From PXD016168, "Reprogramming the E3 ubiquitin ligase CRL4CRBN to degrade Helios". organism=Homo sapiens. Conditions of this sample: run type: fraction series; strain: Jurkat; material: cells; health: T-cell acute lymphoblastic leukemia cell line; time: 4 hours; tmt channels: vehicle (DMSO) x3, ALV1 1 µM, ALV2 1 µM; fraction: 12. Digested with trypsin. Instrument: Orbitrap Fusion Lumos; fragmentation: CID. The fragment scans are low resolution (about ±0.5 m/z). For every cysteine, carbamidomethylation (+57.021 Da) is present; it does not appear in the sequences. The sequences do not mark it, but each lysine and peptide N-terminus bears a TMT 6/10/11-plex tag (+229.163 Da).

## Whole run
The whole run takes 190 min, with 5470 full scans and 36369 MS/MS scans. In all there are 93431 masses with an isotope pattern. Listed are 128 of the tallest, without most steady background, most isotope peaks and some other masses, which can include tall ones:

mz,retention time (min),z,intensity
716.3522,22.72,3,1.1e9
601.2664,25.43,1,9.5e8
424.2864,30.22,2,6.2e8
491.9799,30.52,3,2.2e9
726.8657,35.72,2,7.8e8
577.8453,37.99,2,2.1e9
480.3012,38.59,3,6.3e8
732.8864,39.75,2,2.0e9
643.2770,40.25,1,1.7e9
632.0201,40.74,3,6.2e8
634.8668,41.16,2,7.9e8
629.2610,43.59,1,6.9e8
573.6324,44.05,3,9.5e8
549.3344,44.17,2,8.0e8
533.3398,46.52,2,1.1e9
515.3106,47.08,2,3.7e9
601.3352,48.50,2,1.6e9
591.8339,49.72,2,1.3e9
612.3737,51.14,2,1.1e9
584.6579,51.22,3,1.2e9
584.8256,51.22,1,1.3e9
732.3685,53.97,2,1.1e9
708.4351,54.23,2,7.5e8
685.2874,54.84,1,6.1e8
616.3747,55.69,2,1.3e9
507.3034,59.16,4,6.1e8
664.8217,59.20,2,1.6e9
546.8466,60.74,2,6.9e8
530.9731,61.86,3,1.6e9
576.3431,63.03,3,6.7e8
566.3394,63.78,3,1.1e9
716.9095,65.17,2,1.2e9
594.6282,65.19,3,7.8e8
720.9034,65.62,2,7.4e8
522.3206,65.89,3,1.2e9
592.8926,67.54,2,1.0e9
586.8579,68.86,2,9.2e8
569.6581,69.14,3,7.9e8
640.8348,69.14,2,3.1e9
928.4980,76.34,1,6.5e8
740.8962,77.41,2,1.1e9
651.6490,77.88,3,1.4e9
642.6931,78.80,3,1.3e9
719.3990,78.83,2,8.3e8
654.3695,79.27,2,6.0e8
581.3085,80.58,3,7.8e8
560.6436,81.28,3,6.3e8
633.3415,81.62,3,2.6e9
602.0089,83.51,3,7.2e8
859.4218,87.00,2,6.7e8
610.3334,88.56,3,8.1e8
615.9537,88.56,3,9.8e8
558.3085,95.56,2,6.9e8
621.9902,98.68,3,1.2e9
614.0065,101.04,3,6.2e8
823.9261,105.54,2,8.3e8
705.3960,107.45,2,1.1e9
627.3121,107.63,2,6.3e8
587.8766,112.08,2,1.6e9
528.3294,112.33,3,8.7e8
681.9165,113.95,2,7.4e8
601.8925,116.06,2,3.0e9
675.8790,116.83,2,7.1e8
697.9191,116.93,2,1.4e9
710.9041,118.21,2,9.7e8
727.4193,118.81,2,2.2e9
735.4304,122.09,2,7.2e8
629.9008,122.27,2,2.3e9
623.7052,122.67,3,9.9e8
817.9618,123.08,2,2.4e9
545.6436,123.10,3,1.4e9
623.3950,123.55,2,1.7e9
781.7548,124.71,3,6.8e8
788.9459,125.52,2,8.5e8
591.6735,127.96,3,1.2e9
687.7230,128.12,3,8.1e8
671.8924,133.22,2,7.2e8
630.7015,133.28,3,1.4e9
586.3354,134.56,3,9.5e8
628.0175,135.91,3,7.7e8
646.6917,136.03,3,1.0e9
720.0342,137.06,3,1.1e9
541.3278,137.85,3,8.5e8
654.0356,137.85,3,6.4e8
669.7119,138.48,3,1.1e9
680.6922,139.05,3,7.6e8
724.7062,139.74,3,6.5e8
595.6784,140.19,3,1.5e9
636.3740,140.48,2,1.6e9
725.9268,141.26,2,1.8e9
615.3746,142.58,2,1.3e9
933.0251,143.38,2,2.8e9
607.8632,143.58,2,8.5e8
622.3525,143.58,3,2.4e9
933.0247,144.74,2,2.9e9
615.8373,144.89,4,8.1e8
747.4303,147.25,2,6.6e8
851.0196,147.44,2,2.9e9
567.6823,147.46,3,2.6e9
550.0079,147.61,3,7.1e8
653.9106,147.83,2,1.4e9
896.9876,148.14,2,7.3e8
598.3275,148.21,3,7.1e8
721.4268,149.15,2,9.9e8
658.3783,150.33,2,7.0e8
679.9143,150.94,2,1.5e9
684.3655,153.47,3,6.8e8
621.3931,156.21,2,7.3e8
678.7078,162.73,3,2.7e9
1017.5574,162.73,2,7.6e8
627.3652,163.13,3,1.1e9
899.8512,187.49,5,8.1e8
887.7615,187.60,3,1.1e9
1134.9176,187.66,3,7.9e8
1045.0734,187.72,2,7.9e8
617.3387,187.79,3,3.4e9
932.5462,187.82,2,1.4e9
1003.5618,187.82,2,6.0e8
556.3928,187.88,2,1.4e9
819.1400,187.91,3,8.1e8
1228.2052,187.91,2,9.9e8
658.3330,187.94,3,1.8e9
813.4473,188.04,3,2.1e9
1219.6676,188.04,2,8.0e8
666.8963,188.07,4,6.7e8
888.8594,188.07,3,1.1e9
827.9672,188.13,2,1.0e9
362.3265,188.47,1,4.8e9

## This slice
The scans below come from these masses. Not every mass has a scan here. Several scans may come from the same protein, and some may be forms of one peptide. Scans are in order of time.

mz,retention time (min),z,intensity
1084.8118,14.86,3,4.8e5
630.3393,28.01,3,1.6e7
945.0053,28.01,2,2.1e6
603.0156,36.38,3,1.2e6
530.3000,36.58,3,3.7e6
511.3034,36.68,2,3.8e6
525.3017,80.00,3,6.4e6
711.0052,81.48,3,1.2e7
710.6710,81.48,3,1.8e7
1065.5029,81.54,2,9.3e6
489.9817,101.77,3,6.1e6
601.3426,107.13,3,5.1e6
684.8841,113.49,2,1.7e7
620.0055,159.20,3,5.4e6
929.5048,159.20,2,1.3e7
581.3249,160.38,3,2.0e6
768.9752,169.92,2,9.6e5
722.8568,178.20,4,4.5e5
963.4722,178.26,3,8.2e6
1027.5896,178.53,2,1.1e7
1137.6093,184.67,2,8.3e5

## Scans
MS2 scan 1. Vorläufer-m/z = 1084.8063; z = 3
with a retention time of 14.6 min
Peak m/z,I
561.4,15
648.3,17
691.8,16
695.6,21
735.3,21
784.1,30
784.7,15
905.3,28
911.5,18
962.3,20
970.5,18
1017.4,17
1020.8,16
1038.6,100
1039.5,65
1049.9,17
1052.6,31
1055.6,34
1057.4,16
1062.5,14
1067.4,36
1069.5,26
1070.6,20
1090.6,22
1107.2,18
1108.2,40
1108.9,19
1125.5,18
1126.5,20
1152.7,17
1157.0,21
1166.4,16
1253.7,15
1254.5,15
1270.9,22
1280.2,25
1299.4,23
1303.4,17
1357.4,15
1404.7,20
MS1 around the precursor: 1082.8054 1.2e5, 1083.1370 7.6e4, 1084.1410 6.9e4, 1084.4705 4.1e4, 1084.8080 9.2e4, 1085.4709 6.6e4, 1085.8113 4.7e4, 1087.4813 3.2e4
Proposed sequence: not identified

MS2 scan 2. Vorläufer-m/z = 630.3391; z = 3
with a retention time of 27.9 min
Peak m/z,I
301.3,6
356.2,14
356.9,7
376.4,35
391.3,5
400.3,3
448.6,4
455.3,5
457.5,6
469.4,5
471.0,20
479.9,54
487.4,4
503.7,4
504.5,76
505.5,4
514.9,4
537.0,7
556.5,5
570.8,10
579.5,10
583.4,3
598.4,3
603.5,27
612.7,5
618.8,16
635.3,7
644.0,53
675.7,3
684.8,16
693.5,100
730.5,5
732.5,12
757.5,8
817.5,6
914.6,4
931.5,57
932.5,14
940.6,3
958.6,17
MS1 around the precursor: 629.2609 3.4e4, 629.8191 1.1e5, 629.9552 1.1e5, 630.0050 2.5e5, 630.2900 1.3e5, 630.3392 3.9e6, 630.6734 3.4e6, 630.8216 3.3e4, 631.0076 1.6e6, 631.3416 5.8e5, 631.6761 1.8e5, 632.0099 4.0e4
Proposed sequence: APASSSSNPEEVQK
Confidence in the match: 99%
Runners-up: none
Peaks accounted for:
376.4 → y(1)
504.5 → y(2)
603.5 → y(3)
732.5 → y(4)
958.6 → y(6)
479.9 → y(6)^2
537.0 → y(7)^2
301.3 → b(1)
469.4 → b(3)
556.5 → b(4)
730.5 → b(6)
817.5 → b(7)
931.5 → b(8)
514.9 → b(9)^2
579.5 → b(10)^2
644.0 → b(11)^2
693.5 → b(12)^2
757.5 → b(13)^2
487.4 → y(2)-17
940.6 → y(6)-18
400.3 → b(7)-18^2
914.6 → b(8)-17
457.5 → b(8)-18^2
684.8 → b(12)-18^2 or b(12)-17^2
505.5 → y(2) M+1
932.5 → b(8) M+1

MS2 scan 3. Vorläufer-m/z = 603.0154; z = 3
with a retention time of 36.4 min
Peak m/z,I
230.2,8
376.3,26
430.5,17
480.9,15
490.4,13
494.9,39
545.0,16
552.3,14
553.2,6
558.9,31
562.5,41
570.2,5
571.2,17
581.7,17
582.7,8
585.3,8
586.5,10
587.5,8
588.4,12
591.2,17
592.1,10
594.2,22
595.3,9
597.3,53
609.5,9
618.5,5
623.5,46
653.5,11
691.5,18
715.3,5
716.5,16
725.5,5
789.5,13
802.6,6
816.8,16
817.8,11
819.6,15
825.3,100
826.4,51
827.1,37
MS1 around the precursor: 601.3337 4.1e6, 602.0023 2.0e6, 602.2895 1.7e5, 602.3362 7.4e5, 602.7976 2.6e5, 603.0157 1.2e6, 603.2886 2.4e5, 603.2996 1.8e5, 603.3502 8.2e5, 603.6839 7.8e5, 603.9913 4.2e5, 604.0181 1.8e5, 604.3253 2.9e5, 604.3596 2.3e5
Proposed sequence: KTGNEQEWK
Confidence in the match: 99%
Runners-up: none
Peaks accounted for:
376.3 → y(1)
562.5 → y(2)
691.5 → y(3)
819.6 → y(4)
430.5 → b(4)^2
494.9 → b(5)^2
558.9 → b(6)^2
623.5 → b(7)^2
716.5 → b(8)^2
802.6 → y(4)-17
597.3 → precursor-18^3

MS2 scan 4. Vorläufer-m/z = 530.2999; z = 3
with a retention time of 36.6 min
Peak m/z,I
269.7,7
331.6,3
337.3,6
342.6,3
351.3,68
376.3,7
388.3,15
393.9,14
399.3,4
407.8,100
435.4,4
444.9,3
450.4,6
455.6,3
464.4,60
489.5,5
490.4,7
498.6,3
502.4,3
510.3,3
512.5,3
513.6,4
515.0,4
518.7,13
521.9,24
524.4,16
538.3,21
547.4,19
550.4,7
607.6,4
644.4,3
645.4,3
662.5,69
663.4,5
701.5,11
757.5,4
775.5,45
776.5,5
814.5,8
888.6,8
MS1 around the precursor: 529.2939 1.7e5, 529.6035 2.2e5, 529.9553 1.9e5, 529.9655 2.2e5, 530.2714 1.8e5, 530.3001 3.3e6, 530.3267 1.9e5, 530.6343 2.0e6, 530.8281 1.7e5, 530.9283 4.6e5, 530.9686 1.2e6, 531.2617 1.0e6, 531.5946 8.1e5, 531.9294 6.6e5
Proposed sequence: GNHYILN[+0.9840]GNK
Confidence in the match: 99%
Runners-up: none
Peaks accounted for:
376.3 → y(1)
490.4 → y(2)
547.4 → y(3)
662.5 → y(4)
775.5 → y(5)
388.3 → y(5)^2
888.6 → y(6)
444.9 → y(6)^2
538.3 → b(3)
269.7 → b(3)^2
701.5 → b(4)
351.3 → b(4)^2
814.5 → b(5)
407.8 → b(5)^2
464.4 → b(6)^2
521.9 → b(7)^2
550.4 → b(8)^2
607.6 → b(9)^2
645.4 → y(4)-17
510.3 → a(3)
524.4 → precursor-18^3
663.4 → y(4) M+1
776.5 → y(5) M+1

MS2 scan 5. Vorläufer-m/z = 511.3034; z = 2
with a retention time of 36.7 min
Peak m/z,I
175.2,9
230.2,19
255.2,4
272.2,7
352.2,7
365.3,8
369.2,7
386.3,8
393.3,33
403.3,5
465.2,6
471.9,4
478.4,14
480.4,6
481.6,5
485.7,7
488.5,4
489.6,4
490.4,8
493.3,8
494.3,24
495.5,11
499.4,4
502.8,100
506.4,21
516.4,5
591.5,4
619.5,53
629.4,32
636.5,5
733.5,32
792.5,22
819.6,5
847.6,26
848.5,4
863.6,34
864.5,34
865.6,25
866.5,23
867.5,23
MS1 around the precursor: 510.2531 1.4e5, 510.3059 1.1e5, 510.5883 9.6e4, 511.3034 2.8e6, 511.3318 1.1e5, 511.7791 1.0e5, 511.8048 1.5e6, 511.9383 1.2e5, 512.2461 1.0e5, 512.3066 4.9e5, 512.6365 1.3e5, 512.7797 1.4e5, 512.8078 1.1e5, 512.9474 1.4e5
Proposed sequence: LYLGGNR
Confidence in the match: 85%
Runners-up: anything else [15%]
Peaks accounted for:
175.2 → y(1)
403.3 → y(4)
516.4 → y(5)
506.4 → b(2)
619.5 → b(3)
733.5 → b(5)
847.6 → b(6)
272.2 → y(2)-17
386.3 → y(4)-17
499.4 → y(5)-17
478.4 → a(2)
591.5 → a(3)
819.6 → a(6)
502.8 → precursor-18^2
848.5 → b(6) M+1

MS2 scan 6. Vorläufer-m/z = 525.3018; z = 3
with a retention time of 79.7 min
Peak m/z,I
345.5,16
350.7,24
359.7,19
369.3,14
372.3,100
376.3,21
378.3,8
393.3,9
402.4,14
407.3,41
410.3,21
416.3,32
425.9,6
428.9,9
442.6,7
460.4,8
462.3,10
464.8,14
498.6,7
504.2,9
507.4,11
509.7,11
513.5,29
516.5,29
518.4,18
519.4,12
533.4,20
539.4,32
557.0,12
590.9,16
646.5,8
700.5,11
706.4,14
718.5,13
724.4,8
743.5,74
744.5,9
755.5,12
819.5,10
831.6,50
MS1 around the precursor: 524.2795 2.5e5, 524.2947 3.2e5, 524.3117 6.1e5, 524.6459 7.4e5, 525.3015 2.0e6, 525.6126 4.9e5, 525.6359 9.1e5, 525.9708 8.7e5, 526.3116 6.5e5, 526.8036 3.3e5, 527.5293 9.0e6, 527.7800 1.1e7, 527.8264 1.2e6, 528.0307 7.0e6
Proposed sequence: HSYTLPIASSIR
Confidence in the match: 99%
Runners-up: none
Peaks accounted for:
462.3 → y(4)
533.4 → y(5)
646.5 → y(6)
743.5 → y(7)
372.3 → y(7)^2
428.9 → y(8)^2
718.5 → b(4)
359.7 → b(4)^2
831.6 → b(5)
416.3 → b(5)^2
464.8 → b(6)^2
557.0 → b(8)^2
700.5 → b(11)^2 or b(4)-18
744.5 → y(7) M+1

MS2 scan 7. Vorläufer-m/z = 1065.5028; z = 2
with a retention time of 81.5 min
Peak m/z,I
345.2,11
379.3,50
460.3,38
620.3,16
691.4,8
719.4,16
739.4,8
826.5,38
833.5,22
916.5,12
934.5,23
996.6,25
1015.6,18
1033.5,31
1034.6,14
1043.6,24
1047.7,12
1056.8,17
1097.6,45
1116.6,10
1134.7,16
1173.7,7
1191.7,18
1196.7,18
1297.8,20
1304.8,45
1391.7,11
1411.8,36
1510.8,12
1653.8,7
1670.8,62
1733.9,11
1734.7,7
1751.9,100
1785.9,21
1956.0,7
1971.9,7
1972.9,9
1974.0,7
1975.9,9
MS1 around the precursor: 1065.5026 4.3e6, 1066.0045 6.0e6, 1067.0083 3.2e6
Proposed sequence: DDCVNTVTGISSGTDGFR
Confidence in the match: 99%
Runners-up: none
Peaks accounted for:
379.3 → y(3)
739.4 → y(7)
826.5 → y(8)
996.6 → y(10)
1097.6 → y(11)
1196.7 → y(12)
1297.8 → y(13)
1411.8 → y(14)
1510.8 → y(15)
1670.8 → y(16)
1785.9 → y(17)
345.2 → b(1)
460.3 → b(2)
620.3 → b(3)
719.4 → b(4)
833.5 → b(5)
934.5 → b(6)
1033.5 → b(7)
1134.7 → b(8)
1191.7 → b(9)
1304.8 → b(10)
1391.7 → b(11)
1751.9 → b(15)
1956.0 → b(17)
1653.8 → y(16)-17
916.5 → b(6)-18
1015.6 → b(7)-18
1116.6 → b(8)-18
1173.7 → b(9)-18
1733.9 → b(15)-18
691.4 → a(4)
1056.8 → precursor-18^2
1034.6 → b(7) M+1
1734.7 → b(15)-18 M+1

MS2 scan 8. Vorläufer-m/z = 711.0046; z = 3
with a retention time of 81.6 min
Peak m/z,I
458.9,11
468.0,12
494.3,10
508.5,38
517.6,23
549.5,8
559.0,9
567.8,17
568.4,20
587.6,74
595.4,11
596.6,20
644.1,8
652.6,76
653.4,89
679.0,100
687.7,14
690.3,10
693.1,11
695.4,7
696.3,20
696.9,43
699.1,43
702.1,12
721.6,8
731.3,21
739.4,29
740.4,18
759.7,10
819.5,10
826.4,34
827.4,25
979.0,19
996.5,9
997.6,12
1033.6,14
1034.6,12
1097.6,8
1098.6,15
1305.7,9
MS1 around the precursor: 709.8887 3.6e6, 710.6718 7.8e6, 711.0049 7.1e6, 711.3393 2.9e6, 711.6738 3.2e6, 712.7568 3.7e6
Proposed sequence: DDCVNTVTGISSGTDGFR selected as M+1
Confidence in the match: 45%
Runners-up: DDCVN[+0.9840]TVTGISSGTDGFR [45%]
Peaks accounted for (first sequence):
494.3 → y(4)
595.4 → y(5)
739.4 → y(7)
826.4 → y(8)
996.5 → y(10)
1097.6 → y(11)
549.5 → y(11)^2
468.0 → b(6)^2
1033.6 → b(7)
596.6 → b(9)^2
696.3 → b(11)^2
721.6 → y(7)-18
587.6 → b(9)-18^2
644.1 → b(10)-18^2
687.7 → b(11)-18^2
759.7 → b(13)-18^2
652.6 → y(6) or b(10)^2
740.4 → y(7) M+1
1034.6 → b(7) M+1

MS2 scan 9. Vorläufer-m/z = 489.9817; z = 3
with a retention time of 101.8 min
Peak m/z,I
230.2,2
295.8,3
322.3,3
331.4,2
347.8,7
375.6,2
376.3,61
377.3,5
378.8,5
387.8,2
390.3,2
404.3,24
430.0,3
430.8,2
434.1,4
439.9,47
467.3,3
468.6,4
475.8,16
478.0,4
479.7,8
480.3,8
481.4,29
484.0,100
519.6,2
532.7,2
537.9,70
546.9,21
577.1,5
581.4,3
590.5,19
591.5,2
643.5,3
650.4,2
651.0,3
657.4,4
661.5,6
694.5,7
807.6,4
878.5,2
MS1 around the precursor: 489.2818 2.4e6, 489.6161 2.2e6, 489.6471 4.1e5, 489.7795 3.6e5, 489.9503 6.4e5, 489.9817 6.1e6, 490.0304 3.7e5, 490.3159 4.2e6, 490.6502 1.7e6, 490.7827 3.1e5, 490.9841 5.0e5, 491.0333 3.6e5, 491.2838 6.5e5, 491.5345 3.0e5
Proposed sequence: HLLTLADVK
Confidence in the match: 80%
Runners-up: anything else [20%]
Peaks accounted for:
376.3 → y(1)
590.5 → y(3)
295.8 → y(3)^2
661.5 → y(4)
331.4 → y(4)^2
480.3 → b(2)
694.5 → b(4)
347.8 → b(4)^2
807.6 → b(5)
404.3 → b(5)^2
878.5 → b(6)
439.9 → b(6)^2
546.9 → b(8)^2
643.5 → y(4)-18
322.3 → y(4)-18^2
378.8 → y(5)-18^2
537.9 → b(8)-18^2
484.0 → precursor-18^3
377.3 → y(1) M+1
591.5 → y(3) M+1

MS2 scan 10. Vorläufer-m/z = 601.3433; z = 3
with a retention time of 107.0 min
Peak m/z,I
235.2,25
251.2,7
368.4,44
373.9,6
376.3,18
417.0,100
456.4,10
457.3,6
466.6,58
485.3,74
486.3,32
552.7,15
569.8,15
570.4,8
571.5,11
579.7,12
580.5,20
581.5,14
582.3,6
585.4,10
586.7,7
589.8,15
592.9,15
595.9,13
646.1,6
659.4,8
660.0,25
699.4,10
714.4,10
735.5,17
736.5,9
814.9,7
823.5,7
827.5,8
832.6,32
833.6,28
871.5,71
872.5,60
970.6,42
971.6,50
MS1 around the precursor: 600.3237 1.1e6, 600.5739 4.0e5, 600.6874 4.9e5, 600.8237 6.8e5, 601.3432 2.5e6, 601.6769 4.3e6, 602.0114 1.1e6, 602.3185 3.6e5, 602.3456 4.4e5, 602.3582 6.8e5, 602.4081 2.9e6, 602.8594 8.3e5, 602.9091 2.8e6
Proposed sequence: LINEGDVPHLPVNR
Confidence in the match: 99%
Runners-up: none
Peaks accounted for:
485.3 → y(4)
735.5 → y(6)
368.4 → y(6)^2
832.6 → y(7)
417.0 → y(7)^2
466.6 → y(8)^2
552.7 → y(10)^2
456.4 → b(2)
570.4 → b(3)
871.5 → b(6)
970.6 → b(7)
659.4 → b(10)^2
814.9 → b(13)^2
580.5 → y(5)-18
486.3 → y(4) M+1
736.5 → y(6) M+1

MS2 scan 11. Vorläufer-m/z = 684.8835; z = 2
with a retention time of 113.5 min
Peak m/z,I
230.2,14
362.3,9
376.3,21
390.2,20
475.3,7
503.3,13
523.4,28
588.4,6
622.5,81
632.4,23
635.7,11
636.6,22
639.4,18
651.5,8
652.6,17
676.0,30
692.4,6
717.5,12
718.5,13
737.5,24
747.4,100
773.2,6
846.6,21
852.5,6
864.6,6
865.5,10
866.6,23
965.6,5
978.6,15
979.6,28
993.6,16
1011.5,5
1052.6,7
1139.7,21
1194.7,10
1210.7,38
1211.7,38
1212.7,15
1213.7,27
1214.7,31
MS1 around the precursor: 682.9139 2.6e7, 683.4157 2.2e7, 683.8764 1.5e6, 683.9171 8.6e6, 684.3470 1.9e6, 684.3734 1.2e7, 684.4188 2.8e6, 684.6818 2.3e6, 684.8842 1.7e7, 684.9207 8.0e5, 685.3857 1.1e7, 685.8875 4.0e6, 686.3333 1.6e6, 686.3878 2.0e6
Proposed sequence: CIEDVFK
Confidence in the match: 99%
Runners-up: none
Peaks accounted for:
376.3 → y(1)
523.4 → y(2)
622.5 → y(3)
737.5 → y(4)
866.6 → y(5)
979.6 → y(6)
390.2 → b(1)
503.3 → b(2)
632.4 → b(3)
747.4 → b(4)
846.6 → b(5)
993.6 → b(6)
362.3 → a(1)
475.3 → a(2)
965.6 → a(6)
676.0 → precursor-18^2

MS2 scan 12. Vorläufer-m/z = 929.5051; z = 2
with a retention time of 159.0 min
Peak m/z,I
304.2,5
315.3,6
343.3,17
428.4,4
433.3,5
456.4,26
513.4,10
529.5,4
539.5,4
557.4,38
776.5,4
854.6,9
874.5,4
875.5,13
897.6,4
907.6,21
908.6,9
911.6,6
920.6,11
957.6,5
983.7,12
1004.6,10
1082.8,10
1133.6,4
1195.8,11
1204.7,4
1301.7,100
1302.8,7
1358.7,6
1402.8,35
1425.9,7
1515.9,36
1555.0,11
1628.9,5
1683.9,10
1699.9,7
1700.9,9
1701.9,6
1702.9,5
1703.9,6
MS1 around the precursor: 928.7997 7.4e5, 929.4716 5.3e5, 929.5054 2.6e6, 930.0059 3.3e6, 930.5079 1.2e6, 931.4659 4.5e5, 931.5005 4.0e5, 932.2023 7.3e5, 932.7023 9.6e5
Proposed sequence: LLTPAEEVLTEEER
Confidence in the match: 99%
Runners-up: none
Peaks accounted for:
304.2 → y(2)
433.3 → y(3)
776.5 → y(6)
875.5 → y(7)
1004.6 → y(8)
1133.6 → y(9)
1204.7 → y(10)
1301.7 → y(11)
1402.8 → y(12)
1515.9 → y(13)
343.3 → b(1)
456.4 → b(2)
557.4 → b(3)
854.6 → b(6)
983.7 → b(7)
1082.8 → b(8)
1195.8 → b(9)
1425.9 → b(11)
1555.0 → b(12)
1683.9 → b(13)
539.5 → b(3)-18
315.3 → a(1)
428.4 → a(2)
529.5 → a(3)
920.6 → precursor-18^2
1302.8 → y(11) M+1

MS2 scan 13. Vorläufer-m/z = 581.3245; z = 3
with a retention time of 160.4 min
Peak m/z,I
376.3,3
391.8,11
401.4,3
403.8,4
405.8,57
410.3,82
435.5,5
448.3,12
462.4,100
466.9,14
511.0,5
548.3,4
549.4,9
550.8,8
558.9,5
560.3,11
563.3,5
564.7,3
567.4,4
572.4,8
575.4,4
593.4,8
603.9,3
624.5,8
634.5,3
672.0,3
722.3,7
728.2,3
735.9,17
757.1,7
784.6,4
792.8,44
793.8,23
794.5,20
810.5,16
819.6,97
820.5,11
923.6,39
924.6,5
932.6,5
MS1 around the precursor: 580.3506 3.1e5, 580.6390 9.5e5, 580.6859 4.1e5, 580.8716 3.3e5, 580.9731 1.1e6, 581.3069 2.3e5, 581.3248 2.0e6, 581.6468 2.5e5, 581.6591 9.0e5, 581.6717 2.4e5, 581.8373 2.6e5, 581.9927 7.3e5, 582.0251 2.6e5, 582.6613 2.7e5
Proposed sequence: HGSLWLPEGFTLR
Confidence in the match: 99%
Runners-up: none
Peaks accounted for:
593.4 → y(5)
819.6 → y(7)
410.3 → y(7)^2
932.6 → y(8)
466.9 → y(8)^2
560.3 → y(9)^2
624.5 → b(4)
810.5 → b(5)
405.8 → b(5)^2
923.6 → b(6)
462.4 → b(6)^2
511.0 → b(7)^2
603.9 → b(9)^2
784.6 → b(12)^2
820.5 → y(7) M+1
924.6 → b(6) M+1

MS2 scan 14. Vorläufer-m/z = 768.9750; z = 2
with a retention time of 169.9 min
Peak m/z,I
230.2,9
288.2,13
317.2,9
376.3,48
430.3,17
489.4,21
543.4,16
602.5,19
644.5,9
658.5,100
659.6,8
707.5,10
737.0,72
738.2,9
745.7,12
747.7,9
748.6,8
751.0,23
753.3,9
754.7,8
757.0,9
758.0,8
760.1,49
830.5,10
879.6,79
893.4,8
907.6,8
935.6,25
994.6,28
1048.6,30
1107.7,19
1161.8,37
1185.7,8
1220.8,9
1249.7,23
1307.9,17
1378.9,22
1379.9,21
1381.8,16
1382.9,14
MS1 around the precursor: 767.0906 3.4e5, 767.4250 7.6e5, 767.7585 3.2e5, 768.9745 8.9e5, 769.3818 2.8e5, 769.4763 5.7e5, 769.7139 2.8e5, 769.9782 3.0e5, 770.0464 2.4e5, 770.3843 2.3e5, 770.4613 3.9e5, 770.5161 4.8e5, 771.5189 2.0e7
Proposed sequence: no confident match

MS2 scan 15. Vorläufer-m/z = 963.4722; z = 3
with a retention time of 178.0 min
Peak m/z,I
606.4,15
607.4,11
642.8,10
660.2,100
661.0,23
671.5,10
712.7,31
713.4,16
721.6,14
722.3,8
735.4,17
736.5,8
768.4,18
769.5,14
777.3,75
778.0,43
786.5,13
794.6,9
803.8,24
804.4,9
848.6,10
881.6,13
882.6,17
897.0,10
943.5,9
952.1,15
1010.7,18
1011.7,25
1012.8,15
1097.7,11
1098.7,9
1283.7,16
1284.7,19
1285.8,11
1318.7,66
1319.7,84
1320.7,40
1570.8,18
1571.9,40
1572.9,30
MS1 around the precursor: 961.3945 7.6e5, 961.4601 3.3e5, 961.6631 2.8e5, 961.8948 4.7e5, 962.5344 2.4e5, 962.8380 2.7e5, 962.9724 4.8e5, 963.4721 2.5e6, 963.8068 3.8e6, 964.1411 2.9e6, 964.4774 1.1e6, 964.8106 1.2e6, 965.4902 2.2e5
Proposed sequence: LYYVLESGEGTEPEDELEDDK
Confidence in the match: 90%
Runners-up: none
Peaks accounted for:
606.4 → y(3)
735.4 → y(4)
848.6 → y(5)
1318.7 → y(9)
660.2 → y(9)^2
803.8 → y(12)^2
768.4 → b(4)
881.6 → b(5)
1010.7 → b(6)
1097.7 → b(7)
1283.7 → b(9)
721.6 → b(11)^2
1570.8 → b(12)
794.6 → y(12)-18^2
712.7 → b(11)-18^2
777.3 → b(12)-18^2
736.5 → y(4) M+1
1098.7 → b(7) M+1

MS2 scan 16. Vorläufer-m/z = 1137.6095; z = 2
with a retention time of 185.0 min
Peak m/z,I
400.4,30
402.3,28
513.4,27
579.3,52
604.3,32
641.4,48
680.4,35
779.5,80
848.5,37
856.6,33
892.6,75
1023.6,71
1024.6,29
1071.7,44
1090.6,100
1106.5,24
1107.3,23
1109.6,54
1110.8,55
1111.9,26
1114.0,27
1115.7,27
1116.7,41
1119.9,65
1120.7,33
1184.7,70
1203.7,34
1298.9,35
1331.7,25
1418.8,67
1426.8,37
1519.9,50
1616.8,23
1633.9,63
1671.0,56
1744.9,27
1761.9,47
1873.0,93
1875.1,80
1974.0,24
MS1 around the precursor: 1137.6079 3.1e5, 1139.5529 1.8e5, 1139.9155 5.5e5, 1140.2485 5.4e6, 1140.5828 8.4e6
Proposed sequence: AVLQNTSQINQMLSDLNR
Confidence in the match: 99%
Runners-up: none
Peaks accounted for:
402.3 → y(3)
604.3 → y(5)
848.5 → y(7)
1090.6 → y(9)
1203.7 → y(10)
1331.7 → y(11)
1418.8 → y(12)
1519.9 → y(13)
1633.9 → y(14)
1761.9 → y(15)
1875.1 → y(16)
1974.0 → y(17)
400.4 → b(2)
513.4 → b(3)
641.4 → b(4)
856.6 → b(6)
1071.7 → b(8)
1184.7 → b(9)
1298.9 → b(10)
1426.8 → b(11)
1671.0 → b(13)
1873.0 → b(15)
1616.8 → y(14)-17
1744.9 → y(15)-17

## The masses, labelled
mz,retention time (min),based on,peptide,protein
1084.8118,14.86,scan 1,unknown,-
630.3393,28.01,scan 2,APASSSSNPEEVQK,SLC4A1AP
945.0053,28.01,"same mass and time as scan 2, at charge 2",APASSSSNPEEVQK,SLC4A1AP
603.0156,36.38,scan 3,KTGNEQEWK,CD48
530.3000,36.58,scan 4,GNHYILN[+0.9840]GNK,IVD
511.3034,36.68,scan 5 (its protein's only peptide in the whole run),LYLGGNR,LRRC10B (rests on one peptide)
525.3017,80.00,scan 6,HSYTLPIASSIR,TSC2
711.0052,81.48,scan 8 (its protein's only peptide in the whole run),DDCVNTVTGISSGTDGFR selected as M+1 (uncertain),ZNF644 (rests on one peptide)
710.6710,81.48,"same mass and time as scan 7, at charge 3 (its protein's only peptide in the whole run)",DDCVNTVTGISSGTDGFR,ZNF644 (rests on one peptide)
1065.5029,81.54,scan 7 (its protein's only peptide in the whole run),DDCVNTVTGISSGTDGFR,ZNF644 (rests on one peptide)
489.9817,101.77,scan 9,HLLTLADVK (uncertain),"RNF213, if the peptide is right"
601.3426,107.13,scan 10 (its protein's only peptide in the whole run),LINEGDVPHLPVNR,BRWD3 (rests on one peptide)
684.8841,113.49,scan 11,CIEDVFK,TANGO6
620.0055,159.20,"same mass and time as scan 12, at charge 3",LLTPAEEVLTEEER,TANGO6
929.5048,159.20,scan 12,LLTPAEEVLTEEER,TANGO6
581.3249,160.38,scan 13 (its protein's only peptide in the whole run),HGSLWLPEGFTLR,NOTCH2 (rests on one peptide)
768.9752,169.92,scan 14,unknown,-
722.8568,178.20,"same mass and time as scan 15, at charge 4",LYYVLESGEGTEPEDELEDDK,DCAF15
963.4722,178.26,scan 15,LYYVLESGEGTEPEDELEDDK,DCAF15
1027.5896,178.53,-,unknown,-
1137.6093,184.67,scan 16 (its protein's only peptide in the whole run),AVLQNTSQINQMLSDLNR,RFX2 (or a close relative) (rests on one peptide)

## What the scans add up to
- Scans 11 and 12: 2 peptides of Transport and Golgi organization protein 6 homolog (TANGO6, Q9C0B7). These scans cover residues 239-252 and 453-459 of its 1094 residues.